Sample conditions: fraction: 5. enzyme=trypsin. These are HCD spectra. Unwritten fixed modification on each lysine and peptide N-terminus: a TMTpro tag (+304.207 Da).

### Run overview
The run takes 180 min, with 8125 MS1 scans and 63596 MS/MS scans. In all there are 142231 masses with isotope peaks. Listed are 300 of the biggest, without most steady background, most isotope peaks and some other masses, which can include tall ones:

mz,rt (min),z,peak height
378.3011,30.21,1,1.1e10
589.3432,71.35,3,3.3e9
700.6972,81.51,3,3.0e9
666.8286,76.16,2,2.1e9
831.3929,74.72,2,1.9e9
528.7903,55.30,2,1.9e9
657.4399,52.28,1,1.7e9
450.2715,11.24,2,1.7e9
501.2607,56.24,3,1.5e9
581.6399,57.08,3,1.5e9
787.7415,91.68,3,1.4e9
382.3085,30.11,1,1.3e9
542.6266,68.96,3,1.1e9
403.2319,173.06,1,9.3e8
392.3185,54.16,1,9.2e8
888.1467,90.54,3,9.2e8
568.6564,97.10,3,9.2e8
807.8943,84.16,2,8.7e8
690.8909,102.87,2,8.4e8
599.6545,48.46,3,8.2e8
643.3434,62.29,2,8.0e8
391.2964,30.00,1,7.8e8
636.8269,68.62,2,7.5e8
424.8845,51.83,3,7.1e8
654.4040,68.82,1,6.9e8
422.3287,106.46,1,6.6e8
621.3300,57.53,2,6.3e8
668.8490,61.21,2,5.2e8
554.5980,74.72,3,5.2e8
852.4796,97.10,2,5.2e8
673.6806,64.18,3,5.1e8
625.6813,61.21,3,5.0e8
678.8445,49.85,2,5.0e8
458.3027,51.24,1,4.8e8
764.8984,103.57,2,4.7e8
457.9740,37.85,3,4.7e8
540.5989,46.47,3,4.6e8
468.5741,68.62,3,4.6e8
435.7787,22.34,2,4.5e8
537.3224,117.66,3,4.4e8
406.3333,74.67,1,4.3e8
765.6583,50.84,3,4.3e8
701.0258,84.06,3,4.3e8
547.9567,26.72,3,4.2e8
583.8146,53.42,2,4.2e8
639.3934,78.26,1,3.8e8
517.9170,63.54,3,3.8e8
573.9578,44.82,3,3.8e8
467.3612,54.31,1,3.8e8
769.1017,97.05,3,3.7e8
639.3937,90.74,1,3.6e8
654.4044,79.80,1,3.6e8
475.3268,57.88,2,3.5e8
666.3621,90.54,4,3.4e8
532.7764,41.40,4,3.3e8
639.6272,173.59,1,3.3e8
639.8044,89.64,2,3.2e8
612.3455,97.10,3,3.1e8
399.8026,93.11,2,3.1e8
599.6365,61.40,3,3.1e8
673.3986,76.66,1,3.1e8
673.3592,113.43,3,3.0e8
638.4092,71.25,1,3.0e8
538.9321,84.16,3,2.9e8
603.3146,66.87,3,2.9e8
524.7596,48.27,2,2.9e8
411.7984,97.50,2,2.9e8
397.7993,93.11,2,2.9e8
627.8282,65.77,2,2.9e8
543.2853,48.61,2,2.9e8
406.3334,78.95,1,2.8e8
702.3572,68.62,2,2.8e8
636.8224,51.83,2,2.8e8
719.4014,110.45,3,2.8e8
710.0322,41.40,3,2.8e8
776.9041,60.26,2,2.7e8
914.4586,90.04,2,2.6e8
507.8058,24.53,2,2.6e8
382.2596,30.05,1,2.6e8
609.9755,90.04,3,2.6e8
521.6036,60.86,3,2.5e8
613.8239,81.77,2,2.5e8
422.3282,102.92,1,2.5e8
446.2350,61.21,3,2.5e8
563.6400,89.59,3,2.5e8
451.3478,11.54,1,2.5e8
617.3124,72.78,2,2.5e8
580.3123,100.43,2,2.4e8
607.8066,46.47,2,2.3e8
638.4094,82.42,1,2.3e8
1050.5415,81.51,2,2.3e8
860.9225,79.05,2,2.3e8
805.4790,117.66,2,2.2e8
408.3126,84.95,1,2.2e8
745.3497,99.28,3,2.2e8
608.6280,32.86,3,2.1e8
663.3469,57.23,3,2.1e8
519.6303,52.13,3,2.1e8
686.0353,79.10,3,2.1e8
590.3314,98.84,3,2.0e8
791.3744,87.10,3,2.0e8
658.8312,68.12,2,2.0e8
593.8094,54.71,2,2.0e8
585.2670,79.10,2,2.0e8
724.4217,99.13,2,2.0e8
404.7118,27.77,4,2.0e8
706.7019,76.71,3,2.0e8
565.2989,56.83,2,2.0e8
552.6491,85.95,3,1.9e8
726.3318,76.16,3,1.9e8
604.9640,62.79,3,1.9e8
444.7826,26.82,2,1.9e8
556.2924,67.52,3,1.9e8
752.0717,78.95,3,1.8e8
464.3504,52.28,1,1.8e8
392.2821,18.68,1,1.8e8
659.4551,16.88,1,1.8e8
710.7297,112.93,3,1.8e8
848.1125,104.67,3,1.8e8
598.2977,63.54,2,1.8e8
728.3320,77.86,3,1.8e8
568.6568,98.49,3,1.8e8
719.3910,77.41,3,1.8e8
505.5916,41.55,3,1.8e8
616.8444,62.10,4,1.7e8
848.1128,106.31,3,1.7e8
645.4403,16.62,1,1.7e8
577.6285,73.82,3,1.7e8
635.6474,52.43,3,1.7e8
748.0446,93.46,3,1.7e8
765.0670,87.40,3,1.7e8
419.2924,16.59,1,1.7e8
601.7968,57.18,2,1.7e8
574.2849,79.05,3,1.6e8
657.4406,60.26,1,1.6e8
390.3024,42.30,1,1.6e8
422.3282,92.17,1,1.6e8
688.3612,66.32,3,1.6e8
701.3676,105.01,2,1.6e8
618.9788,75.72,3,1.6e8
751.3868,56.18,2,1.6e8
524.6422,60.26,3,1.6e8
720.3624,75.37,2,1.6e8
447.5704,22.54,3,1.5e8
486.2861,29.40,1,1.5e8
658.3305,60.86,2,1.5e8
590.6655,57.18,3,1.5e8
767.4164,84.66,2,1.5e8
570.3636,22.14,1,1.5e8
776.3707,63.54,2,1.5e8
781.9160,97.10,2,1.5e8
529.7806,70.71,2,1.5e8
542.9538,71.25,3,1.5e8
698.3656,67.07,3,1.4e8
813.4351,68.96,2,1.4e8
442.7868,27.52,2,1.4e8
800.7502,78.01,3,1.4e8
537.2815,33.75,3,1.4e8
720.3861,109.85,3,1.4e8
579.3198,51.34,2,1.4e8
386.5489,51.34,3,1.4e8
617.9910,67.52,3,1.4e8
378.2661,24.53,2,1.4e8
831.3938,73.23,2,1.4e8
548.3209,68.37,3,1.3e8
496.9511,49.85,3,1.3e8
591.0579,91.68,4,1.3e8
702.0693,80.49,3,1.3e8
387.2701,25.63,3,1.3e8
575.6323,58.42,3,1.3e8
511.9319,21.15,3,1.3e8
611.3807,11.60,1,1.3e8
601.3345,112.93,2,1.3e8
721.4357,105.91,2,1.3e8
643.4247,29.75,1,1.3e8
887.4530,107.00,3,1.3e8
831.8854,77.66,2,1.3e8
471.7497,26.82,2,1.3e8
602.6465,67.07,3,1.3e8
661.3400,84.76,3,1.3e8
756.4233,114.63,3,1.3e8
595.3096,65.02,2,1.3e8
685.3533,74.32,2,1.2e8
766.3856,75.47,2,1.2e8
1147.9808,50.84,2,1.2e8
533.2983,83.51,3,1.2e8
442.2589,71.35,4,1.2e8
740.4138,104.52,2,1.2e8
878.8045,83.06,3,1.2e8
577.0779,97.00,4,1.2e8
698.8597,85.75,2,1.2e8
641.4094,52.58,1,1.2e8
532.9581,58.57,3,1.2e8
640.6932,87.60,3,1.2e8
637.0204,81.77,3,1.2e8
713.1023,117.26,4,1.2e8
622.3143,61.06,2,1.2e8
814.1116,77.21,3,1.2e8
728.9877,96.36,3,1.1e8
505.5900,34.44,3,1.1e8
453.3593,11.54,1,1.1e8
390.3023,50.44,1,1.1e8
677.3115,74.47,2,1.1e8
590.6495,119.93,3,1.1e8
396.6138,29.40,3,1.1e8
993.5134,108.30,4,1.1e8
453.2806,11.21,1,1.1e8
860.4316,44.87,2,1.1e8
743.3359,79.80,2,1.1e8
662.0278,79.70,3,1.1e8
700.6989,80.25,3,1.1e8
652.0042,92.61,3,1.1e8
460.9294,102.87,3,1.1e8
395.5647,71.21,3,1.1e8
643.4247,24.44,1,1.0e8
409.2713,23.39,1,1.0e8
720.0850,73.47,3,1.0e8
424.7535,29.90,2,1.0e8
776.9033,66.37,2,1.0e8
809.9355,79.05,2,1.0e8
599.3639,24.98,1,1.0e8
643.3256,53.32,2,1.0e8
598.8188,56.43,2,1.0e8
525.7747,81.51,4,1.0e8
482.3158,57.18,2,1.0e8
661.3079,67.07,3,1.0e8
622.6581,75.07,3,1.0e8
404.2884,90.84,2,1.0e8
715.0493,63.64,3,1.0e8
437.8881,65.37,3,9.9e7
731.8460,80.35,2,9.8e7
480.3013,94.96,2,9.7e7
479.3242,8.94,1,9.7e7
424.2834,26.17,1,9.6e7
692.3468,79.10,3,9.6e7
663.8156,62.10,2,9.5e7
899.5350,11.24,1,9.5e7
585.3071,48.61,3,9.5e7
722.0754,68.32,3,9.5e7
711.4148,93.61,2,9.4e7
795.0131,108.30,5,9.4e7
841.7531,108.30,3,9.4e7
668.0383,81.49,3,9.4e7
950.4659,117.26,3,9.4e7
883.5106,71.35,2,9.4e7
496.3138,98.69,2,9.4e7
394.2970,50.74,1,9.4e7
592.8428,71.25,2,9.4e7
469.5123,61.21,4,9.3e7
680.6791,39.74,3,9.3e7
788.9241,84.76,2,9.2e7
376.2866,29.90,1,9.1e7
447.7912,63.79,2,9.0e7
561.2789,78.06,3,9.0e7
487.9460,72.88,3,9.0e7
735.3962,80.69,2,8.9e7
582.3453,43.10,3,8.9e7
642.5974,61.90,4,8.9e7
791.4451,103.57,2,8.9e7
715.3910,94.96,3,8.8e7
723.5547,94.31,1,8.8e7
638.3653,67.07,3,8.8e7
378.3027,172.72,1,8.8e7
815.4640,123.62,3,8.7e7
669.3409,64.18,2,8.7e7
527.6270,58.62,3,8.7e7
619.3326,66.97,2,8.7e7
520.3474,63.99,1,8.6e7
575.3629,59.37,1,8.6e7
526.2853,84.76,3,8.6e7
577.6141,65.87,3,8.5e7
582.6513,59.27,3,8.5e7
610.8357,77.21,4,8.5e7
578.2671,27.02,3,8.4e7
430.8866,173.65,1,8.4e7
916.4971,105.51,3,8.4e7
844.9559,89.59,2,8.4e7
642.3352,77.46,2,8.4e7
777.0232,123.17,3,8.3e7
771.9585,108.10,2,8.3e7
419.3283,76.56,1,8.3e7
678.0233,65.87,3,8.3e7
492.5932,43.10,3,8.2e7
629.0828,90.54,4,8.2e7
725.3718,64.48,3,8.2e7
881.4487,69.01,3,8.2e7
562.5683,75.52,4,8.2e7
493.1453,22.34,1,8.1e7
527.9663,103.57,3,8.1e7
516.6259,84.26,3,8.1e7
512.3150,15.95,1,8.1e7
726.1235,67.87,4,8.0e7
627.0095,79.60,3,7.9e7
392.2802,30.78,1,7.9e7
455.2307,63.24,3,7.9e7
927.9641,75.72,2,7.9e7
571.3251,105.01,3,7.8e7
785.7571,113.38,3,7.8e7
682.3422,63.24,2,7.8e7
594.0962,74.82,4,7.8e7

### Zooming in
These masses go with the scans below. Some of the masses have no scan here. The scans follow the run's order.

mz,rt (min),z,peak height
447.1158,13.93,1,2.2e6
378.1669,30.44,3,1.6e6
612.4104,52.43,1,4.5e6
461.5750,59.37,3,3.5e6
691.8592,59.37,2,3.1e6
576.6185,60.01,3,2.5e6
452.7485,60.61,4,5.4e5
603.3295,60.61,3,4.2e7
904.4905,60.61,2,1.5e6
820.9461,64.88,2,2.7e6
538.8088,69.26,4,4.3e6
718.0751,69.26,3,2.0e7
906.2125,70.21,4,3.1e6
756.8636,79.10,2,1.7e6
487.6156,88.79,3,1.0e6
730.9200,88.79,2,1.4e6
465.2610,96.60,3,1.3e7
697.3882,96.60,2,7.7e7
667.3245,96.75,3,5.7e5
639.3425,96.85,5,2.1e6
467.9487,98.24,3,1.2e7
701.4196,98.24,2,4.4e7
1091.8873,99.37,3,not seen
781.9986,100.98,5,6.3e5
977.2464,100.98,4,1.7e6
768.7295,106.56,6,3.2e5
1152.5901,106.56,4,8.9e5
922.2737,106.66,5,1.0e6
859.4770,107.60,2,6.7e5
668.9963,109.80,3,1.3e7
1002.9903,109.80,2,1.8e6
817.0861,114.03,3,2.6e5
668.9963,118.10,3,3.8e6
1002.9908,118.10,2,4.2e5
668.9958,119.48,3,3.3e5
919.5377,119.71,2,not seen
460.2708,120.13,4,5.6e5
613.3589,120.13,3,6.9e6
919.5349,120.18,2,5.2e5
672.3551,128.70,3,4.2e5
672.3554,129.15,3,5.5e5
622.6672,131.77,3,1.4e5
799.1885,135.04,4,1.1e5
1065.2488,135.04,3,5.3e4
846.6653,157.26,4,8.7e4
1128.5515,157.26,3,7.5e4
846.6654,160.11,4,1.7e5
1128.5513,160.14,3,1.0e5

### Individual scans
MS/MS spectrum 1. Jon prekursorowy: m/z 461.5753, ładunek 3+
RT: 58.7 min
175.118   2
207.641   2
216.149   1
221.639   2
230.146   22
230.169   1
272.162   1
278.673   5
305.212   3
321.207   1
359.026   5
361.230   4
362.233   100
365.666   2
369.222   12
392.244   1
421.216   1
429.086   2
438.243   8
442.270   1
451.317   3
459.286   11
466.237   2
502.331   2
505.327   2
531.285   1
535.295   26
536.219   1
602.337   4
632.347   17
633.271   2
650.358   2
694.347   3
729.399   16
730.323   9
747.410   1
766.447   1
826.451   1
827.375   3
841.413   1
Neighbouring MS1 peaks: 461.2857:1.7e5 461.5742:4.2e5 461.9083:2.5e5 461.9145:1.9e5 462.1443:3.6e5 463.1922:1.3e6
Fragment matches: y1 (175.12); tag ion (305.21); b1 (362.23); y6++ (365.67); y3 (369.22); y4-H3PO4 (438.24); b2 (459.29); y5-H3PO4 (535.30); y4 (536.22); y6-H3PO4 (632.35); y5 (633.27); y7-H3PO4 (729.40); y6 (730.32); y8-H3PO4 (826.45); y7 (827.38)
Call: GPPPPPS(ph)PPR [99%]

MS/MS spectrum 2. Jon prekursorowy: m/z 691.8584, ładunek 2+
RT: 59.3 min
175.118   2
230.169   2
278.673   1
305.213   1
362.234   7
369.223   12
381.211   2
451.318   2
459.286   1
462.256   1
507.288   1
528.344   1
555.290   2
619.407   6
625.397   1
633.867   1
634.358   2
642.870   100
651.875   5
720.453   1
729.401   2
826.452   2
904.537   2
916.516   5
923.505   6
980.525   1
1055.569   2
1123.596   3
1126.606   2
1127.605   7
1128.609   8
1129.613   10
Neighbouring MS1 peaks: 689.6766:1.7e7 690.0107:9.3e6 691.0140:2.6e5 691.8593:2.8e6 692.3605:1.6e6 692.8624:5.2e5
Same neutral mass as scan 1, in a different charge state. Recurring here: that scan's b1, b2, y1 and y3.
Fragment matches: y1 (175.12); tag ion (305.21); b1 (362.23); y3 (369.22); b2 (459.29); y9-H3PO4++ (462.26); a3 (528.34); p-H3PO4++ (642.87); y7-H3PO4 (729.40); y8-H3PO4 (826.45); b7-H3PO4 (916.52); y9-H3PO4 (923.51)
Call: GPPPPPS(ph)PPR [95%]

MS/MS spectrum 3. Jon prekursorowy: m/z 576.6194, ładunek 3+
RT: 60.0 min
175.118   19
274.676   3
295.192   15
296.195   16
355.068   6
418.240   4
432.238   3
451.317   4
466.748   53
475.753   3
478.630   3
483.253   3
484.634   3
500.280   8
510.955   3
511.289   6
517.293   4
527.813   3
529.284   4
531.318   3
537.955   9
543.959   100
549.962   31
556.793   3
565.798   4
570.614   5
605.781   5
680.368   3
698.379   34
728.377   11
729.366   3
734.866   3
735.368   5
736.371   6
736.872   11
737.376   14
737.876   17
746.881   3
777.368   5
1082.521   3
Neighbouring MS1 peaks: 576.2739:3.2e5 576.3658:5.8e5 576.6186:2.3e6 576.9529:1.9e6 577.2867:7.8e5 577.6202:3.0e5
Fragment matches: y1 (175.12); b2++ (274.68); b5++ (432.24); b6-H3PO4++ (466.75); y4-NH3 (483.25); y4 (500.28); b2-NH3 (531.32); p-H3PO4+++ (543.96); b8-H3PO4++ (565.80); p-H2O+++ (570.61); b8-H2O++ (605.78); y6-H2O (680.37); y6 (698.38); b11-H3PO4++ (728.38); b11++ (777.37); y10-H3PO4 (1082.52)
Call: SRPSMS(ph)PTPLDR [80%]

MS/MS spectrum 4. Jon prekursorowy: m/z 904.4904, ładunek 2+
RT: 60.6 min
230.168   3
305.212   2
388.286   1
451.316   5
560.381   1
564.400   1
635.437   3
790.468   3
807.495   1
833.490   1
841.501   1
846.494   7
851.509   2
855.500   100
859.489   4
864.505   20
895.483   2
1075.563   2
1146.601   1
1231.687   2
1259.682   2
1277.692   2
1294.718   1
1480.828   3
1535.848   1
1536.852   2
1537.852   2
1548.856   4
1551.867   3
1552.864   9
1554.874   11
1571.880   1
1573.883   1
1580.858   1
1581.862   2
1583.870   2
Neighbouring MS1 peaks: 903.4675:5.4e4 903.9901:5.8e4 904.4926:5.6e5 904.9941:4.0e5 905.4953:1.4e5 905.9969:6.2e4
Fragment matches: tag ion (305.21); y1 (451.32); b2 (560.38); y2 (564.40); y3 (635.44); b4 (790.47); y5 (851.51); p-H3PO4++ (855.50); b5-H3PO4 (859.49); p-H2O++ (895.48); b7-H3PO4 (1075.56); b8-H3PO4 (1146.60); b9-H3PO4 (1259.68)
Call: VRTES(ph)SEALK [90%]

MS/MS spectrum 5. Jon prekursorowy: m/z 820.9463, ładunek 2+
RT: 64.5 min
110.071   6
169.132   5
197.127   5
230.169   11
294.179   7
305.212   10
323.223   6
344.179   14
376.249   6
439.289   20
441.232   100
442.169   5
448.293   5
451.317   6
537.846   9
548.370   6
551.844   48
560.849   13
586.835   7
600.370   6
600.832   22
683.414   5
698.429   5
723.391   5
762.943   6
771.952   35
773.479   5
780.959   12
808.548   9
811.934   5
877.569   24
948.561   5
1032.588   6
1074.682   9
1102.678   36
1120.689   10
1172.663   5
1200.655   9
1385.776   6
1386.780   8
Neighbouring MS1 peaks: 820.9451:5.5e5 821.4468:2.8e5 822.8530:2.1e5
Fragment matches: PV-CO internal (169.13); PV internal (197.13); PPV internal (294.18); tag ion (305.21); y3 (344.18); b1 (376.25); y4 (441.23); b5-H3PO4++ (551.84); b6-H3PO4++ (600.37); b5++ (600.83); b8-H3PO4++ (698.43); p-H3PO4++ (771.95); b2 (808.55); p-H2O++ (811.93); b3-H3PO4 (877.57); b5-H3PO4 (1102.68); a5 (1172.66); b5 (1200.66)
Call: AKS(ph)PQPPVE [99%]

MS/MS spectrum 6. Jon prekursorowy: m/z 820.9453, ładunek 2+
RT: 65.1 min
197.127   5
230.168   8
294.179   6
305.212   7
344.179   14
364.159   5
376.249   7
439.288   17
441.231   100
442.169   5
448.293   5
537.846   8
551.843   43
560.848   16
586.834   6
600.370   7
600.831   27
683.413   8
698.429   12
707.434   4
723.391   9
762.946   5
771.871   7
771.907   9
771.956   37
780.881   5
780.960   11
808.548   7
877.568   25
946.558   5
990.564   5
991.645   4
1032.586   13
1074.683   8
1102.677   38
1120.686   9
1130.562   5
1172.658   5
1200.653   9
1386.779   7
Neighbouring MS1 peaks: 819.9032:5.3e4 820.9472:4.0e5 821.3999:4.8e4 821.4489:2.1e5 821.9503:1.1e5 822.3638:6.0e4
The same precursor as scan 5. Shared peaks include that scan's b1, b2, b5, b5++, y3 and y4.
Fragment matches: PV internal (197.13); PPV internal (294.18); tag ion (305.21); y3 (344.18); b1 (376.25); y4 (441.23); b5-H3PO4++ (551.84); b6-H3PO4++ (600.37); b5++ (600.83); b8-H3PO4++ (698.43); p-H3PO4++ (771.96); b2 (808.55); b3-H3PO4 (877.57); b5-H3PO4 (1102.68); a5 (1172.66); b5 (1200.65)
Call: AKS(ph)PQPPVE [99%]

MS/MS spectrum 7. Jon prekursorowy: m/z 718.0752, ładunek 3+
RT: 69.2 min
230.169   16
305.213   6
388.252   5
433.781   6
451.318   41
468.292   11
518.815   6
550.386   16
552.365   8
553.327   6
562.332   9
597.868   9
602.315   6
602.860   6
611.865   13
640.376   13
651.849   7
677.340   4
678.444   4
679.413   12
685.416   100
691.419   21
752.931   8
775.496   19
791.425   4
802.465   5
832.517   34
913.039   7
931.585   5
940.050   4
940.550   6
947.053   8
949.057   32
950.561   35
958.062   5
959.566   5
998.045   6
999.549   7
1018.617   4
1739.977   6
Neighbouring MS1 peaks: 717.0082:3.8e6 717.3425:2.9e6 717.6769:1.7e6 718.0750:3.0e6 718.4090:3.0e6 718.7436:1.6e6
Fragment matches: tag ion (305.21); y4++ (388.25); b2++ (433.78); y1 (451.32); b3-H3PO4++ (468.29); b4-H3PO4++ (518.82); y2 (550.39); b5-H3PO4++ (562.33); b5-H2O++ (602.32); b6-H3PO4++ (611.87); b7-H3PO4++ (640.38); b6-H2O++ (651.85); y3 (678.44); p-H3PO4+++ (685.42); b9-H3PO4++ (752.93); y4 (775.50); b10-H3PO4++ (802.47); y5 (832.52); y6 (931.59); y7 (1018.62)
Call: KES(ph)TSVGPQVK [95%]

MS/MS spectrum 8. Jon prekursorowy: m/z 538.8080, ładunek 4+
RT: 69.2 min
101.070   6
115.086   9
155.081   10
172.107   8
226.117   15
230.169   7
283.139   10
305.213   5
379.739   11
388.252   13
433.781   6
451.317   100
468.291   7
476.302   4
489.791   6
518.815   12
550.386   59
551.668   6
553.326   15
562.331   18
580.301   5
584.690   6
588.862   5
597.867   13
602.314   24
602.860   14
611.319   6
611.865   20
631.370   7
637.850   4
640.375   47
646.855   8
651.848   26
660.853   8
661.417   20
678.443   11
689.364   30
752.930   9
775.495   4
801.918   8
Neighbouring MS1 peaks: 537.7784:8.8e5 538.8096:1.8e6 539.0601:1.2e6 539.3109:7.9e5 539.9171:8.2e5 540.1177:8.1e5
Same neutral mass as scan 7, at another charge and at about the same time. Shared peaks include scan 7's b2++, y1, y2, y3, y4 and y4++.
Fragment matches: Imm-Q (101.07); GP internal (155.08); PQ internal (226.12); GPQ internal (283.14); tag ion (305.21); y4-NH3++ (379.74); y4++ (388.25); b2++ (433.78); y1 (451.32); b3-H3PO4++ (468.29); b4-H3PO4++ (518.82); y2 (550.39); b5-H3PO4++ (562.33); b5-H2O++ (602.31); b5++ (611.32); b6-H3PO4++ (611.87); b7-H3PO4++ (640.38); b6-H2O++ (651.85); b6++ (660.85); y3-NH3 (661.42); y3 (678.44); b7++ (689.36); b9-H3PO4++ (752.93); y4 (775.50); b9++ (801.92)
Call: KES(ph)TSVGPQVK [95%]

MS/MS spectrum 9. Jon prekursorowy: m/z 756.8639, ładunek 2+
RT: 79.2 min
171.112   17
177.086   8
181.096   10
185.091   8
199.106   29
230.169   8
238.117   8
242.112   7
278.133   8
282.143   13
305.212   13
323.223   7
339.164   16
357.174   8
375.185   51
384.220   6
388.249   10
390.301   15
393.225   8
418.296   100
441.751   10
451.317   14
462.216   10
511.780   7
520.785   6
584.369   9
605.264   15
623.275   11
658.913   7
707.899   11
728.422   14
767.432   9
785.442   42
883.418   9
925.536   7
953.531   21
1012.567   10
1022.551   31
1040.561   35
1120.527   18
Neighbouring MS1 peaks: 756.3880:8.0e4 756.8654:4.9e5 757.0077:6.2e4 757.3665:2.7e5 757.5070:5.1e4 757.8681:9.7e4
Fragment matches: PT-CO internal (171.11); y2 (177.09); PT-H2O internal (181.10); PS internal (185.09); PT internal (199.11); PSG internal (242.11); y3 (278.13); tag ion (305.21); y4-H2O (357.17); y4 (375.19); a1 (390.30); b1 (418.30); y5 (462.22); b3-H2O (584.37); b5-H3PO4 (728.42); b6-H3PO4 (785.44); b6 (883.42); b8-H3PO4 (953.53); b9-H3PO4 (1040.56); b9-H2O (1120.53)
Call: LPSGS(ph)GPASPTTG [55%]; or LPS(ph)GSGPASPTTG [45%]
The peaks do not settle the modification site.

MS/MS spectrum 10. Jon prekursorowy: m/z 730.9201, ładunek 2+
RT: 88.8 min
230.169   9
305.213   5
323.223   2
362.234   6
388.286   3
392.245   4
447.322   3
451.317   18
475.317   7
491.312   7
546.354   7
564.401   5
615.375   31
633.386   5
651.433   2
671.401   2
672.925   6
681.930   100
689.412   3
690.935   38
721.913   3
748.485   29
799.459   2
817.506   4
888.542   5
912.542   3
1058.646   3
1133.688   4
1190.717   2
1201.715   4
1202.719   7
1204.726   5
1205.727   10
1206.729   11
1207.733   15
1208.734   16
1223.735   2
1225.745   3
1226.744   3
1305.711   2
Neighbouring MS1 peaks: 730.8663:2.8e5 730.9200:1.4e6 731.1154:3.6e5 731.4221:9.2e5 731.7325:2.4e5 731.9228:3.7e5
Fragment matches: tag ion (305.21); b1 (362.23); a2 (447.32); y1 (451.32); b2 (475.32); b3 (546.35); y2 (564.40); b4-H3PO4 (615.38); y3 (651.43); p-H3PO4++ (681.93); p-H2O++ (721.91); y4 (748.49); b6-H3PO4 (799.46); y5-H3PO4 (817.51); y6-H3PO4 (888.54); b7-H3PO4 (912.54)
Call: GLAS(ph)PSLK [98%]

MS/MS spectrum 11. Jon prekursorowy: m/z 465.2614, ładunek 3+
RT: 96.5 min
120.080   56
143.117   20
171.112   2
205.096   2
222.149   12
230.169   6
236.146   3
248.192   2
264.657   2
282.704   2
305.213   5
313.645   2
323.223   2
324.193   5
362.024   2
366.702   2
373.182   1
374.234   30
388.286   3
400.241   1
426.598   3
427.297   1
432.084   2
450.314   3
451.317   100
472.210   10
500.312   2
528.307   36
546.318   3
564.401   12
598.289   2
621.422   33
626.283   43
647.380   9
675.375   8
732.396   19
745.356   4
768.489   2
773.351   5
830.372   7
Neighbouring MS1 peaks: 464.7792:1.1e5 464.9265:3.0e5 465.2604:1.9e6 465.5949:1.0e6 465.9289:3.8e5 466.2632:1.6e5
Fragment matches: Imm-F (120.08); GI-CO internal (143.12); GI internal (171.11); GF internal (205.10); y2++ (282.70); tag ion (305.21); y1 (451.32); b1 (472.21); b3-H3PO4 (528.31); y2 (564.40); a3 (598.29); y3 (621.42); b3 (626.28); b4-H3PO4 (675.38); b5-H3PO4 (732.40); a4 (745.36); y4 (768.49); b4 (773.35); b5 (830.37)
Call: S(ph)PGFGIK [99%]

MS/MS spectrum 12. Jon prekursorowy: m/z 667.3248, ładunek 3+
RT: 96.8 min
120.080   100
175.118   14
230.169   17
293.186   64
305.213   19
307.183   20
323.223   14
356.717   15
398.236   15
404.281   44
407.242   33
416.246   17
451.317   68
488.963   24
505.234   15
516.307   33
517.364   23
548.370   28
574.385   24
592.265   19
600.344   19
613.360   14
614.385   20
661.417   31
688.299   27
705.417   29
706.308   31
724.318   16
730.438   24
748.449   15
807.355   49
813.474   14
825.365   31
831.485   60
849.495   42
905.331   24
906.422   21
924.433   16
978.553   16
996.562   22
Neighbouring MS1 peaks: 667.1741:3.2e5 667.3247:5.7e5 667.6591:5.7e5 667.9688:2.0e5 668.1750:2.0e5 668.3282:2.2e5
Fragment matches: Imm-F (120.08); y1 (175.12); tag ion (305.21); b1 (404.28); y5-H3PO4 (505.23); b2 (517.36); b3 (574.39); y6-H3PO4 (592.27); b4 (661.42); y7-H3PO4 (706.31); b5-H2O (730.44); b5 (748.45); y8-H3PO4 (807.36); b6-H2O (831.49); b6 (849.50); y8 (905.33); y9-H3PO4 (906.42); b7-H2O (978.55); b7 (996.56)
Call: VLGSSTFVTNSSSSS(ph)R [30%]; or VLGSSTFVTNSSS(ph)SSR [25%]; or VLGSSTFVTNSSSS(ph)SR [25%]; or VLGSSTFVTNSS(ph)SSSR [15%]
The peaks do not settle the modification site.

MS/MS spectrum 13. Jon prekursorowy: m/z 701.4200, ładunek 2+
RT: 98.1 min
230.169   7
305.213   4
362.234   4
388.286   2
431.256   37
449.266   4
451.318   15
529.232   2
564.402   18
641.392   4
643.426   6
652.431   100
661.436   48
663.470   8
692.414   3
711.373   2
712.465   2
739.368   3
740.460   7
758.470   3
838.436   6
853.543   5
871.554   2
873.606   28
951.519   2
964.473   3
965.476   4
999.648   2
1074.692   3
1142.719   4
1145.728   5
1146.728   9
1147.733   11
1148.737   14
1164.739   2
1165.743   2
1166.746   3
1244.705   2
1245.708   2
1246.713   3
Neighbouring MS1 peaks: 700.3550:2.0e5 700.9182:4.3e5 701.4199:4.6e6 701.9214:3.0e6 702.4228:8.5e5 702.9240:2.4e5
Fragment matches: tag ion (305.21); b1 (362.23); b2-H3PO4 (431.26); y1 (451.32); b2 (529.23); y2 (564.40); b4-H3PO4 (641.39); p-H3PO4++ (652.43); y3 (663.47); p-H2O++ (692.41); a4 (711.37); b4 (739.37); b5-H3PO4 (740.46); b5 (838.44); b6-H3PO4 (853.54); y5 (873.61); b6 (951.52)
Call: GS(ph)PLVLK [99%]

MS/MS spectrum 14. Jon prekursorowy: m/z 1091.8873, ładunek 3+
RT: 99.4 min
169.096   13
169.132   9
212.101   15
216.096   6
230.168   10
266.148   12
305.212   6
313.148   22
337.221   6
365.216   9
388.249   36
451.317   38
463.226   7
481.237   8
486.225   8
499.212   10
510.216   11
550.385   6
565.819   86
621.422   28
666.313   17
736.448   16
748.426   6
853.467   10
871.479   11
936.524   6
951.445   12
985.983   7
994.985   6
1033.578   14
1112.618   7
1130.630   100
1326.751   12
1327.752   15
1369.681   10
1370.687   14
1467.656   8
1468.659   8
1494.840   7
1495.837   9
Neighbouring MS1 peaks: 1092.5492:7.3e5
Fragment matches: PA internal (169.10); PN internal (212.10); NT internal (216.10); PAP internal (266.15); tag ion (305.21); PNT internal (313.15); PAPV internal (365.22); y1 (451.32); PNTPA internal (481.24); b1 (486.23); PGDTQ internal (499.21); PPAED internal (510.22); y8++ (565.82); y3 (621.42); b3-H2O (666.31); y4 (736.45); b6-H3PO4 (871.48); y6 (936.52); b6-H2O (951.45); y7 (1033.58); y8-H2O (1112.62); y8 (1130.63); y10 (1326.75); y10 13C (1327.75); b11-H3PO4 (1369.68); b11-H3PO4 13C (1370.69); b11 (1467.66); b11 13C (1468.66); y12 (1494.84); y12 13C (1495.84)
Call: T(ph)PTPSTPGDTQPNTPAPVPPAEDGIK [90%]

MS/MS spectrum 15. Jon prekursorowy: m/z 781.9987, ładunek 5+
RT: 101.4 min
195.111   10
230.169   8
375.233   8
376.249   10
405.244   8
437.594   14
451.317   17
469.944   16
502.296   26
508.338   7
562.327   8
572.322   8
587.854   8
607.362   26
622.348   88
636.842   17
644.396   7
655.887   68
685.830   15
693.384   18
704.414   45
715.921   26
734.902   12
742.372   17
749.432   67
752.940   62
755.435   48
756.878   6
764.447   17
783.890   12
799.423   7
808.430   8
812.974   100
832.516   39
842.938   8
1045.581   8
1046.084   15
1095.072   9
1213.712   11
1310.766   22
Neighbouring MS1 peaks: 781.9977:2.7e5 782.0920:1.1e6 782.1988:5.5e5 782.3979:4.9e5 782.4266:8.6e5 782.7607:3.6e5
Fragment matches: PP internal (195.11); y3 (375.23); y8+++ (405.24); y9+++ (437.59); y10+++ (469.94); y11+++ (502.30); b5-H3PO4++ (572.32); y8++ (607.36); b6-H3PO4++ (636.84); y9++ (655.89); b6++ (685.83); b7-H3PO4++ (693.38); y10++ (704.41); b7++ (742.37); y11++ (752.94); b8-H2O++ (783.89); b9-H3PO4++ (808.43); y8 (1213.71); y9 (1310.77)
Call: S(ph)KGS(ph)LEITESQSADAEPPPPPKPDLSR [85%]

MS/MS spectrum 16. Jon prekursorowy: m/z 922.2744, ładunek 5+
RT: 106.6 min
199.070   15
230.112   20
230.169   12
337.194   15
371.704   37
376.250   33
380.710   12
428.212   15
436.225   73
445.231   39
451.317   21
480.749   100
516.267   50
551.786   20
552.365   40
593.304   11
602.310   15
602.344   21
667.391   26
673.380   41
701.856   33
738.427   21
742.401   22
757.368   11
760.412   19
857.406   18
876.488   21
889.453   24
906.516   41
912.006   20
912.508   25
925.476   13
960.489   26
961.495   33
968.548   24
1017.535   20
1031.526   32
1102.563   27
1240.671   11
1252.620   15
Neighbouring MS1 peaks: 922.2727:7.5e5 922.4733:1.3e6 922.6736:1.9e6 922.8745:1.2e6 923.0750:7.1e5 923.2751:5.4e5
Fragment matches: TQ internal (230.11); b1 (376.25); PTTQ internal (428.21); y1 (451.32); y2 (552.37); b3 (602.34); y3 (667.39); b4 (673.38); y4 (738.43); b5-H2O (742.40); b5 (760.41); y11-H3PO4++ (876.49); b6 (889.45); y6 (906.52); y12-H3PO4++ (912.01); y12-H3PO4++ 13C (912.51); y11++ (925.48); b7 (960.49); y13-H3PO4++ (968.55); y13++ (1017.54); b8 (1031.53); b9 (1102.56); y18-H3PO4++ (1240.67)
Call: APEASEAAATQASPTTQLSETQVLATENKS(ph)PAADTK [75%]; or APEASEAAATQASPTTQLSETQVLAT(ph)ENKSPAADTK [10%]
The peaks do not settle the modification site.

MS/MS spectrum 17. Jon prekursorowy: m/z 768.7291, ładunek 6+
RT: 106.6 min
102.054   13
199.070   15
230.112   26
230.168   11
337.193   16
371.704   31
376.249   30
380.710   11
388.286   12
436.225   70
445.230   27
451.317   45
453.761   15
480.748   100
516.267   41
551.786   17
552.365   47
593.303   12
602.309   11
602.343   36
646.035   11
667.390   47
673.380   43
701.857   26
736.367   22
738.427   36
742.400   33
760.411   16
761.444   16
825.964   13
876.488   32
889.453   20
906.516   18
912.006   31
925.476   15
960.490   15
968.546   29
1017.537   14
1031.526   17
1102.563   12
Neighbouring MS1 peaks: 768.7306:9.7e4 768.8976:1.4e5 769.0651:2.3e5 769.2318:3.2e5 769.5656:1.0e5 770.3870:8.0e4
Fragment matches: Imm-E (102.05); TQ internal (230.11); b1 (376.25); y1 (451.32); y6++ (453.76); y2 (552.37); b3 (602.34); y3 (667.39); b4 (673.38); y4 (738.43); b5-H2O (742.40); b5 (760.41); y9-H3PO4++ (761.44); y10-H3PO4++ (825.96); y11-H3PO4++ (876.49); b6 (889.45); y6 (906.52); y12-H3PO4++ (912.01); y11++ (925.48); b7 (960.49); y13-H3PO4++ (968.55); y13++ (1017.54); b8 (1031.53); b9 (1102.56)
Call: APEASEAAATQASPTTQLSETQVLATENKS(ph)PAADTK [95%]

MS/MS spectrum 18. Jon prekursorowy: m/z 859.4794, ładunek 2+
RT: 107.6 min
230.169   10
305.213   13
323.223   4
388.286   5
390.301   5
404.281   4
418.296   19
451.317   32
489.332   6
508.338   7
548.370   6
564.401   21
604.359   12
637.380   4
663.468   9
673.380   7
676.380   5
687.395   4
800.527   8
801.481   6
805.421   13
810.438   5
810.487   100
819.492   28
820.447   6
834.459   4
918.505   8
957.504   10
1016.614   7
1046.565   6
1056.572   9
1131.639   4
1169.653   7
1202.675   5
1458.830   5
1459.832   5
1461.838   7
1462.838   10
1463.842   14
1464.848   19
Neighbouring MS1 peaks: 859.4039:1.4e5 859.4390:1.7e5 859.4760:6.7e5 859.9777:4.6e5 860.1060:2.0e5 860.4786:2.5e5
Fragment matches: tag ion (305.21); a1 (390.30); b1 (418.30); y1 (451.32); b2 (489.33); y2 (564.40); b3 (604.36); y3 (663.47); b4-H3PO4 (673.38); y4 (800.53); p-H3PO4++ (810.49); b5-H3PO4 (820.45); b6-H3PO4 (957.50); y6-H3PO4 (1016.61); b7-H3PO4 (1056.57); y7-H3PO4 (1131.64); b8-H3PO4 (1169.65); y8-H3PO4 (1202.68)
Call: IADS(ph)FHVIK [98%]

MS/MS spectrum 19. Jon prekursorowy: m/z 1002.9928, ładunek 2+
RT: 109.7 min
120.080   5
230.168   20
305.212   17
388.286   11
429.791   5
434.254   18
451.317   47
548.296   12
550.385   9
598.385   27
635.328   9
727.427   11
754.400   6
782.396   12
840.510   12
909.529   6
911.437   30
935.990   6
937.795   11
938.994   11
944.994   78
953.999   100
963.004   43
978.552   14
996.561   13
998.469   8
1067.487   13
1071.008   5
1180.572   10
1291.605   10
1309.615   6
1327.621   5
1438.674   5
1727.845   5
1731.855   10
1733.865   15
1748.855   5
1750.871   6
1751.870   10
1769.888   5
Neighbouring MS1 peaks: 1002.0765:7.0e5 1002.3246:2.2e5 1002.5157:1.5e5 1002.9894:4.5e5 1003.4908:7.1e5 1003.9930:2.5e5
Fragment matches: Imm-F (120.08); tag ion (305.21); b1 (434.25); y1 (451.32); b2 (548.30); y2 (598.39); b3 (635.33); y3 (727.43); a4 (754.40); b4 (782.40); y4 (840.51); y5-H3PO4 (909.53); b5 (911.44); p-H3PO4++ (954.00); y6-H3PO4 (996.56); b6 (998.47); b7-H3PO4 (1067.49); b8-H3PO4 (1180.57); b9-H3PO4 (1309.62)
Call: ENSFESS(ph)LEFK [99%]

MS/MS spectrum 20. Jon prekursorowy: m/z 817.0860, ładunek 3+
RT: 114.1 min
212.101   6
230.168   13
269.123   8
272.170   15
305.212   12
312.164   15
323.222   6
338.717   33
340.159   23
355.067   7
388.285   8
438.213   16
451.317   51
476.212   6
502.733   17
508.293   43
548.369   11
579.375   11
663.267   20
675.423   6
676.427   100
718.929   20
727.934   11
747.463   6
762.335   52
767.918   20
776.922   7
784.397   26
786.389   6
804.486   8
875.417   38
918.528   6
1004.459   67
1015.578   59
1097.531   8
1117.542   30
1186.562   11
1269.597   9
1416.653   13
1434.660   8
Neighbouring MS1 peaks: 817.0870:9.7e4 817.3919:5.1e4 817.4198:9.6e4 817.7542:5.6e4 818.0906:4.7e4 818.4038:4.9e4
Fragment matches: PGG internal (212.10); PGGG internal (269.12); tag ion (305.21); y3++ (338.72); PGGGA internal (340.16); y1 (451.32); y8++ (508.29); y2 (579.38); b2 (663.27); y3 (676.43); y4 (747.46); b3 (762.34); y5 (804.49); b4 (875.42); y7 (918.53); b5 (1004.46); y8 (1015.58); b6 (1117.54); b7-H2O (1186.56); b9-H2O (1416.65); b9 (1434.66)
Call: Y(ph)DVLELSTEPGGGAPQK [99%]

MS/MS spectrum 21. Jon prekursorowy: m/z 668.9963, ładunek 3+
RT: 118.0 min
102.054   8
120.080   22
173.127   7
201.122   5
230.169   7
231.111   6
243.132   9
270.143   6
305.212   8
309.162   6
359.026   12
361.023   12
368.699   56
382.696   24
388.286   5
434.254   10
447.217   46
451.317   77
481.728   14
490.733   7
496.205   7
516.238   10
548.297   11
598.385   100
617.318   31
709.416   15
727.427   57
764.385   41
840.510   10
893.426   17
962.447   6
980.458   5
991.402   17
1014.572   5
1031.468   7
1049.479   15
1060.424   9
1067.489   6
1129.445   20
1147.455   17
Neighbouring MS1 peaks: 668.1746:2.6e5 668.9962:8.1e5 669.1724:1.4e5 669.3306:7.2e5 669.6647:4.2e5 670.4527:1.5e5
Same neutral mass as scan 19, in a different charge state, but 8 min later. A modification may sit on another residue here, which would move the fragments between the two sites. The peaks in common include scan 19's b1, b2, y1, y2, y3 and y4.
Fragment matches: Imm-E (102.05); Imm-F (120.08); SL-CO internal (173.13); SL internal (201.12); LE internal (243.13); tag ion (305.21); b1 (434.25); y1 (451.32); b2 (548.30); y2 (598.39); b3-H3PO4 (617.32); y3-H2O (709.42); y3 (727.43); b4-H3PO4 (764.39); y4 (840.51); b5-H3PO4 (893.43); b6-H3PO4 (980.46); b5 (991.40); y6 (1014.57); b6-H2O (1060.42); b7-H3PO4 (1067.49); b7-H2O (1147.46)
Call: ENS(ph)FESSLEFK [99%]

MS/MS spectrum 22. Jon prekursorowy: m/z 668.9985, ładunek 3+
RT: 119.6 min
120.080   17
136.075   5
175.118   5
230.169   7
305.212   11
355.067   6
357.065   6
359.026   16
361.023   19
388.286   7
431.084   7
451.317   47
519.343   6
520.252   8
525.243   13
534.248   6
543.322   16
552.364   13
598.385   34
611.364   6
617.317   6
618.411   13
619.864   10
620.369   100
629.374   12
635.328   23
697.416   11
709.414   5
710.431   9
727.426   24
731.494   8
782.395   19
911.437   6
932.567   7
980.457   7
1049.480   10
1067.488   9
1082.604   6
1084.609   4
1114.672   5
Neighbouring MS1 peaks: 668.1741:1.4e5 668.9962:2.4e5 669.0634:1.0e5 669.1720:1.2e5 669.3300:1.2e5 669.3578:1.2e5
The same neutral mass as scan 19, at another charge, but 10 min later. A modification may sit on another residue here, which would move the fragments between the two sites. Shared peaks include scan 19's b3, b4, b5, y1, y2 and y3.
Fragment matches: Imm-F (120.08); tag ion (305.21); y1 (451.32); y2 (598.39); b3-H2O (617.32); b3 (635.33); y3-H2O (709.41); y3 (727.43); b4 (782.40); b5 (911.44); b6-H3PO4 (980.46); b7-H3PO4 (1067.49)
Call: ENSFES(ph)SLEFK [65%]; or ENSFESS(ph)LEFK [35%]
The peaks do not settle the modification site.

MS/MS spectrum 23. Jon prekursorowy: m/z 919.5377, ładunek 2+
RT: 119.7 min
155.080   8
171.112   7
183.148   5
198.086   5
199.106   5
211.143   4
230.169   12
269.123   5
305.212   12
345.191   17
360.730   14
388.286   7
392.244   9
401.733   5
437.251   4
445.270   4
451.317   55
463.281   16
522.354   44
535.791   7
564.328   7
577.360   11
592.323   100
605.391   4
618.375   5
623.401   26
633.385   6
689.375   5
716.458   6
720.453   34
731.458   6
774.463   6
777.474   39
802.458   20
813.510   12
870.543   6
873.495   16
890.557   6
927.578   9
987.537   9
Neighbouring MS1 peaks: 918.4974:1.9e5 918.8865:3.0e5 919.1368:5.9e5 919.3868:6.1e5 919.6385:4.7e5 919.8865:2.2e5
Fragment matches: tag ion (305.21); y1 (451.32); y2 (522.35); b3 (618.38); y4 (716.46); b4 (731.46); y5 (813.51); p-H3PO4++ (870.54); b6-H3PO4 (927.58)
Call: LEAIIT(ph)PPPAK [99%]

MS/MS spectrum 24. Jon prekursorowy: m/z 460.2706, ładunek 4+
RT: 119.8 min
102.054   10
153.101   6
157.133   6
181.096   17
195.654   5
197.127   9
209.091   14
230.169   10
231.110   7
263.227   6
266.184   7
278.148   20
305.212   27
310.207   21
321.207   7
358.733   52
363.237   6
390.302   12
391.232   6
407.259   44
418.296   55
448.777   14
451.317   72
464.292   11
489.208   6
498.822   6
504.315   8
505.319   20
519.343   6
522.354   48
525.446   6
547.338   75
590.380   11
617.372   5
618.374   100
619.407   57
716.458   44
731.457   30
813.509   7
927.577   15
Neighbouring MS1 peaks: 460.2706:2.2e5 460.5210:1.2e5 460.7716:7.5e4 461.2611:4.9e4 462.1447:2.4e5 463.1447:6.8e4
The same neutral mass as scan 23, in a different charge state and at about the same time. The peaks in common include that scan's b3, b4, y1, y2, y4 and y5.
Fragment matches: Imm-E (102.05); tag ion (305.21); y3++ (310.21); y4++ (358.73); a1 (390.30); y5++ (407.26); b1 (418.30); y6-H3PO4++ (448.78); y1 (451.32); IT(ph)PP internal (489.21); y7-H3PO4++ (505.32); a2 (519.34); y2 (522.35); b2 (547.34); a3 (590.38); b3 (618.37); y3 (619.41); y4 (716.46); b4 (731.46); y5 (813.51); b6-H3PO4 (927.58)
Call: LEAIIT(ph)PPPAK [99%]

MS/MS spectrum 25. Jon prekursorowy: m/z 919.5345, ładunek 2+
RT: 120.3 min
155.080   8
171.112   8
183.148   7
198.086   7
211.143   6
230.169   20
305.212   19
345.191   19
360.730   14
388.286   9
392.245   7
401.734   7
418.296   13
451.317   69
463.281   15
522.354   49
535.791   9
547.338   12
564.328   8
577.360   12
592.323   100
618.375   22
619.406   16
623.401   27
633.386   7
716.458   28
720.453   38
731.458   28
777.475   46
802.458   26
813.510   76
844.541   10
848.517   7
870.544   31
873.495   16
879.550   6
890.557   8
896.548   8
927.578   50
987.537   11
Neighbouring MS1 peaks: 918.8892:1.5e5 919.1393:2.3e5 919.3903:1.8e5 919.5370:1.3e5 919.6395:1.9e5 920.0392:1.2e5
Same neutral mass as scan 24, at another charge and at about the same time. The peaks in common include scan 24's b2, b3, b4, y1, y2, y3, y4 and y5.
Fragment matches: tag ion (305.21); b1 (418.30); y1 (451.32); y2 (522.35); b2 (547.34); b3 (618.38); y3 (619.41); y4 (716.46); b4 (731.46); y5 (813.51); b5 (844.54); p-H3PO4++ (870.54); y6-H3PO4 (896.55); b6-H3PO4 (927.58)
Call: LEAIIT(ph)PPPAK [99%]

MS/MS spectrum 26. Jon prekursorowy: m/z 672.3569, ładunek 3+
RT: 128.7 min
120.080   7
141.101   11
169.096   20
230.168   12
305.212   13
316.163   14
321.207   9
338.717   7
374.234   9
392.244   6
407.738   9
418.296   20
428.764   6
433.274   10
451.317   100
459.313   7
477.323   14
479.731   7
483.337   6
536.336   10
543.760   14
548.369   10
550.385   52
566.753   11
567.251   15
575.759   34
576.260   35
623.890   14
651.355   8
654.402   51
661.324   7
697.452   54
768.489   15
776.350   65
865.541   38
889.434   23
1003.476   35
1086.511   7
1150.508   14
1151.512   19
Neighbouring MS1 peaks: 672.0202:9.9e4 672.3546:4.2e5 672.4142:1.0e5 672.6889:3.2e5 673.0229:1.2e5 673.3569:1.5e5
Fragment matches: Imm-F (120.08); PA-CO internal (141.10); PA internal (169.10); tag ion (305.21); PAF internal (316.16); b1 (418.30); y5++ (433.27); y1 (451.32); y2 (550.39); b2 (661.32); y3 (697.45); y4 (768.49); b3 (776.35); y5 (865.54); b4 (889.43); b5 (1003.48); b6-CH4SO (1086.51); b6 (1150.51); b6 13C (1151.51)
Call: LY(ph)DLNM(ox)PAFVK [99%]

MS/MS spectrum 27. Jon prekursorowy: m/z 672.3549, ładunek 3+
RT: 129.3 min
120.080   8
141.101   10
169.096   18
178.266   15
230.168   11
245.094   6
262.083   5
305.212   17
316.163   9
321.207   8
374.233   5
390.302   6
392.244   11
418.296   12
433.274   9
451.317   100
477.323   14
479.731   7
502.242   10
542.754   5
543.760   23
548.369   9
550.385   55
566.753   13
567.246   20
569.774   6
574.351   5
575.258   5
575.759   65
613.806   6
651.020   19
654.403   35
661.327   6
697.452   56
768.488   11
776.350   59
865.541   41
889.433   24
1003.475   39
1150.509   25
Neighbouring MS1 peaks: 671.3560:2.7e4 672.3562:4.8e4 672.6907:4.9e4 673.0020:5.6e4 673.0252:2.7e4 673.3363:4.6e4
The same precursor as scan 26. The peaks in common include scan 26's b5, b6, y1, y2, y3, y4, y5 and y5++.
Fragment matches: Imm-F (120.08); PA-CO internal (141.10); PA internal (169.10); M(ox)P internal (245.09); NM(ox) internal (262.08); tag ion (305.21); PAF internal (316.16); a1 (390.30); b1 (418.30); y5++ (433.27); y1 (451.32); y2 (550.39); p-CH4SO+++ (651.02); b2 (661.33); y3 (697.45); y4 (768.49); b3 (776.35); y5 (865.54); b4 (889.43); b5 (1003.48); b6 (1150.51)
Call: LY(ph)DLNM(ox)PAFVK [99%]

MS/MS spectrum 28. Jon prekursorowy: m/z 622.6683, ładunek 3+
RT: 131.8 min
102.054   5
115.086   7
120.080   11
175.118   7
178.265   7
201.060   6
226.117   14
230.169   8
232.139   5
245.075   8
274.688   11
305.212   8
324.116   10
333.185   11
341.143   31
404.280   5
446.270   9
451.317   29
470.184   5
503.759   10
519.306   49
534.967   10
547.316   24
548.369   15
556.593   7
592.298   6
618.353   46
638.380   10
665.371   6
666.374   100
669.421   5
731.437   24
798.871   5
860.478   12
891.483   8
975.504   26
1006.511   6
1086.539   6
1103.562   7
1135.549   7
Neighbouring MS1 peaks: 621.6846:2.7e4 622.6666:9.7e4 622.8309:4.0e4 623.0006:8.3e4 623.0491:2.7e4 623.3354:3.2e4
Fragment matches: Imm-F (120.08); y1 (175.12); PQ internal (226.12); y2 (232.14); DQ(deam) internal (245.08); tag ion (305.21); y3 (333.19); PQD internal (341.14); b1 (404.28); y4 (446.27); PQDQ(deam) internal (470.18); b2 (519.31); y5 (547.32); y11-NH3++ (592.30); y6 (618.35); a3 (638.38); b3 (666.37); y7 (731.44); y8 (860.48); b5 (891.48); y9 (975.50); b6 (1006.51); y10-NH3 (1086.54); y10 (1103.56); b7 (1135.55)
Call: VDFPQDQ(deam)LATLTGR [99%]

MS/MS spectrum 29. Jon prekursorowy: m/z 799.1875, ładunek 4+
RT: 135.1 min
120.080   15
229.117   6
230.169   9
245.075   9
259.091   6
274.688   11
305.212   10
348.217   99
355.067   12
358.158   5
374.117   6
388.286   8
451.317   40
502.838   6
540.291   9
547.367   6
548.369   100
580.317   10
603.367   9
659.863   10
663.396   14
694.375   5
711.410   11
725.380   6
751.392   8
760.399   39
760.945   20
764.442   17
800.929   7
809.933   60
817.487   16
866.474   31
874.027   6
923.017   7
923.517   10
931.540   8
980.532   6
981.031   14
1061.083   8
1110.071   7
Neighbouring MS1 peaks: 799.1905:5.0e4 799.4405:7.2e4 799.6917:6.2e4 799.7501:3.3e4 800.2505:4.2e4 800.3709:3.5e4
Fragment matches: LD internal (229.12); DE internal (245.08); EE internal (259.09); y2++ (274.69); tag ion (305.21); LDE internal (358.16); DEE internal (374.12); y1 (451.32); b4-H3PO4++ (502.84); y2 (548.37); b6++ (659.86); y3 (663.40); b7-H2O++ (694.38); b8-H3PO4++ (711.41); b8-H2O++ (751.39); b8++ (760.40); b9-H3PO4++ (760.95); y4 (764.44); b9-H2O++ (800.93); b9++ (809.93); b10-H3PO4++ (817.49); b10++ (866.47); b11-H3PO4++ (874.03); b11++ (923.02); b11++ 13C (923.52); b12-H3PO4++ (931.54); b12++ (980.53)
Call: KVS(ph)VSESNVLLDEEVLTDPK [85%]; or KVSVS(ph)ESNVLLDEEVLTDPK [10%]
The peaks do not settle the modification site.

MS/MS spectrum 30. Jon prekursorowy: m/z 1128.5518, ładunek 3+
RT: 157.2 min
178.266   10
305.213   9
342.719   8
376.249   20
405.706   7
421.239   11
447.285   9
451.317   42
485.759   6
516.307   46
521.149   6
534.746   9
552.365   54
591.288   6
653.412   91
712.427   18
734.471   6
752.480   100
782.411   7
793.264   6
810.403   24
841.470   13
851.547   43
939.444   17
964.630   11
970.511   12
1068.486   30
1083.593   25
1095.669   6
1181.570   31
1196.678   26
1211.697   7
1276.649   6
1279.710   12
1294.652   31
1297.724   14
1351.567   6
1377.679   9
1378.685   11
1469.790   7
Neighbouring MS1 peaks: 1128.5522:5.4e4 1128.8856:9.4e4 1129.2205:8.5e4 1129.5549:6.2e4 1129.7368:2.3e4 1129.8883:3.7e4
Fragment matches: tag ion (305.21); b1 (376.25); b2 (447.29); y1 (451.32); b3-H3PO4 (516.31); M(ox)EDE internal (521.15); y2 (552.37); y3 (653.41); b5-H3PO4 (712.43); y4-H2O (734.47); y4 (752.48); a5 (782.41); b5 (810.40); b6-H3PO4 (841.47); y5 (851.55); b6 (939.44); y6 (964.63); b7-H3PO4 (970.51); b7 (1068.49); b8-H3PO4 (1083.59); y7 (1095.67); b8 (1181.57); b9-H3PO4 (1196.68); b9-H2O (1276.65); y9-H2O (1279.71); b9 (1294.65); y9 (1297.72); b10-H2O (1377.68); b10-H2O 13C (1378.69)
Call: AAS(ph)PVEELLTM(ox)EDEGNSDMLVVTTK [90%]; or AAS(ph)PVEELLTMEDEGNSDM(ox)LVVTTK [10%]
The peaks do not settle the modification site.

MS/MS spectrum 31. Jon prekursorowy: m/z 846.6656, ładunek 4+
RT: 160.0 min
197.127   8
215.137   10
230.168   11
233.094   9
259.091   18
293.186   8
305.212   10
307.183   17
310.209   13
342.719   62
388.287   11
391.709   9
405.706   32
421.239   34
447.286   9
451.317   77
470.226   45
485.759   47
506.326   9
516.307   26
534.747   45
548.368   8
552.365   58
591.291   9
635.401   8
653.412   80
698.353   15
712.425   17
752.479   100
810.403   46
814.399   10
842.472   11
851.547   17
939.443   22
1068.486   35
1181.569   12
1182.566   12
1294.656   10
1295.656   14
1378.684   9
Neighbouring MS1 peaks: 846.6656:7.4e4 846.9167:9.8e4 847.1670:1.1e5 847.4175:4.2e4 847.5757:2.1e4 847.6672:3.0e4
Same neutral mass as scan 30, at another charge, but 3 min later. A modification may sit on another residue here, which would move the fragments between the two sites. The peaks in common include that scan's b7, b8, b9, y1, y2, y3, y4 and y5.
Fragment matches: PV internal (197.13); LT internal (215.14); TM internal (233.09); EE internal (259.09); tag ion (305.21); b2 (447.29); y1 (451.32); b3-H3PO4 (516.31); y2 (552.37); y3-H2O (635.40); y3 (653.41); b5-H3PO4 (712.43); y4 (752.48); b5 (810.40); y5 (851.55); b6 (939.44); b7 (1068.49); b8 (1181.57); b8 13C (1182.57); b9 (1294.66); b9 13C (1295.66)
Call: AAS(ph)PVEELLTMEDEGNSDM(ox)LVVTTK [50%]; or AAS(ph)PVEELLTM(ox)EDEGNSDMLVVTTK [45%]
The peaks do not settle the modification site.

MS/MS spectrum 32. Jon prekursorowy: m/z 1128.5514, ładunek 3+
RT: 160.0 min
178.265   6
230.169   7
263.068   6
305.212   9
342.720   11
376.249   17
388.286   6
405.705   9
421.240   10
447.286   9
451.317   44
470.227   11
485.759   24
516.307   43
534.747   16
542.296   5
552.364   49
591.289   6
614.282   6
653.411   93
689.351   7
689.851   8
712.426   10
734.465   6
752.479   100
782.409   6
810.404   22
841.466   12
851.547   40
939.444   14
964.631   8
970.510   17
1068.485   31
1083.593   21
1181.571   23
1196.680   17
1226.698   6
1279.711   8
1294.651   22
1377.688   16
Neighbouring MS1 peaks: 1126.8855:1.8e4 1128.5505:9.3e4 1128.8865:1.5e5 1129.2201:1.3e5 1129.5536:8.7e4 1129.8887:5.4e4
Same precursor as scan 30, but 3 min later. A modification may sit on another residue here, which would move the fragments between the two sites. Recurring here: that scan's b8, b9, y1, y2, y3, y4, y5 and y6.
Fragment matches: DM(ox) internal (263.07); tag ion (305.21); b1 (376.25); b2 (447.29); y1 (451.32); b3-H3PO4 (516.31); y2 (552.36); b3 (614.28); y3 (653.41); b5-H3PO4 (712.43); y4-H2O (734.47); y4 (752.48); a5 (782.41); b5 (810.40); b6-H3PO4 (841.47); y5 (851.55); b6 (939.44); y6 (964.63); b7-H3PO4 (970.51); b7 (1068.49); b8-H3PO4 (1083.59); b8 (1181.57); b9-H3PO4 (1196.68); y8 (1226.70); b9 (1294.65); b10-H2O (1377.69)
Call: AAS(ph)PVEELLTMEDEGNSDM(ox)LVVTTK [90%]; or AAS(ph)PVEELLTM(ox)EDEGNSDMLVVTTK [10%]
The peaks do not settle the modification site.

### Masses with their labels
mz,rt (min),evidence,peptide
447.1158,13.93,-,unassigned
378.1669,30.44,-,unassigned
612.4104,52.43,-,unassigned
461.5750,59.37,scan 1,GPPPPPS(ph)PPR
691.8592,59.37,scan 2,GPPPPPS(ph)PPR
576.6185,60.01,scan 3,SRPSMS(ph)PTPLDR (uncertain)
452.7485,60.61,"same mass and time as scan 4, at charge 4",VRTES(ph)SEALK
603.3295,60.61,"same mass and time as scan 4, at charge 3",VRTES(ph)SEALK
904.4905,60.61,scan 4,VRTES(ph)SEALK
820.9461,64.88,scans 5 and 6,AKS(ph)PQPPVE
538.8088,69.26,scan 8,KES(ph)TSVGPQVK
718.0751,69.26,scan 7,KES(ph)TSVGPQVK
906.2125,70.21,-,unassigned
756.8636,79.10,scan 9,LPSGS(ph)GPASPTTG (site uncertain)
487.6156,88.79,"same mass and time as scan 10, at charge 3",GLAS(ph)PSLK
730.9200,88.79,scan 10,GLAS(ph)PSLK
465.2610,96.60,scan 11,S(ph)PGFGIK
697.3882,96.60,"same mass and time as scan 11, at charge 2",S(ph)PGFGIK
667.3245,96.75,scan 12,VLGSSTFVTNSSSSS(ph)R (site uncertain)
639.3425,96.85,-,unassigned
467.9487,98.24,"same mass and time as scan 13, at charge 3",GS(ph)PLVLK
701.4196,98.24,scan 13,GS(ph)PLVLK
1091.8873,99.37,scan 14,T(ph)PTPSTPGDTQPNTPAPVPPAEDGIK
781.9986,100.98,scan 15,S(ph)KGS(ph)LEITESQSADAEPPPPPKPDLSR
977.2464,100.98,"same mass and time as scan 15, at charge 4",S(ph)KGS(ph)LEITESQSADAEPPPPPKPDLSR
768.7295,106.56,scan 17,APEASEAAATQASPTTQLSETQVLATENKS(ph)PAADTK
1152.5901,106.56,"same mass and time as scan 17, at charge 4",APEASEAAATQASPTTQLSETQVLATENKS(ph)PAADTK
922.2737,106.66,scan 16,APEASEAAATQASPTTQLSETQVLATENKS(ph)PAADTK (site uncertain)
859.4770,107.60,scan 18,IADS(ph)FHVIK
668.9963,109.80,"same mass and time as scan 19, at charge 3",ENSFESS(ph)LEFK
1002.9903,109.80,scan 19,ENSFESS(ph)LEFK
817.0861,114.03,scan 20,Y(ph)DVLELSTEPGGGAPQK
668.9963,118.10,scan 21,ENS(ph)FESSLEFK
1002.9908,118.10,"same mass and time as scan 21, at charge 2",ENS(ph)FESSLEFK
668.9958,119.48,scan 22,ENSFES(ph)SLEFK (site uncertain)
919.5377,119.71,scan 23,LEAIIT(ph)PPPAK
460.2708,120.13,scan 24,LEAIIT(ph)PPPAK
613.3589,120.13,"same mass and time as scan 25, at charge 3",LEAIIT(ph)PPPAK
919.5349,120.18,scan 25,LEAIIT(ph)PPPAK
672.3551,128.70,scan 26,LY(ph)DLNM(ox)PAFVK
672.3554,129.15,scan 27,LY(ph)DLNM(ox)PAFVK
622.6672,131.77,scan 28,VDFPQDQ(deam)LATLTGR
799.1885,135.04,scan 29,KVS(ph)VSESNVLLDEEVLTDPK (site uncertain)
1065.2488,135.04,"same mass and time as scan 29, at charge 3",KVS(ph)VSESNVLLDEEVLTDPK (site uncertain)
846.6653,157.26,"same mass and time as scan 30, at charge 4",AAS(ph)PVEELLTM(ox)EDEGNSDMLVVTTK (site uncertain)
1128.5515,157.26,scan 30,AAS(ph)PVEELLTM(ox)EDEGNSDMLVVTTK (site uncertain)
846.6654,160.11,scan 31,AAS(ph)PVEELLTMEDEGNSDM(ox)LVVTTK (site uncertain)
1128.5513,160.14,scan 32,AAS(ph)PVEELLTMEDEGNSDM(ox)LVVTTK (site uncertain)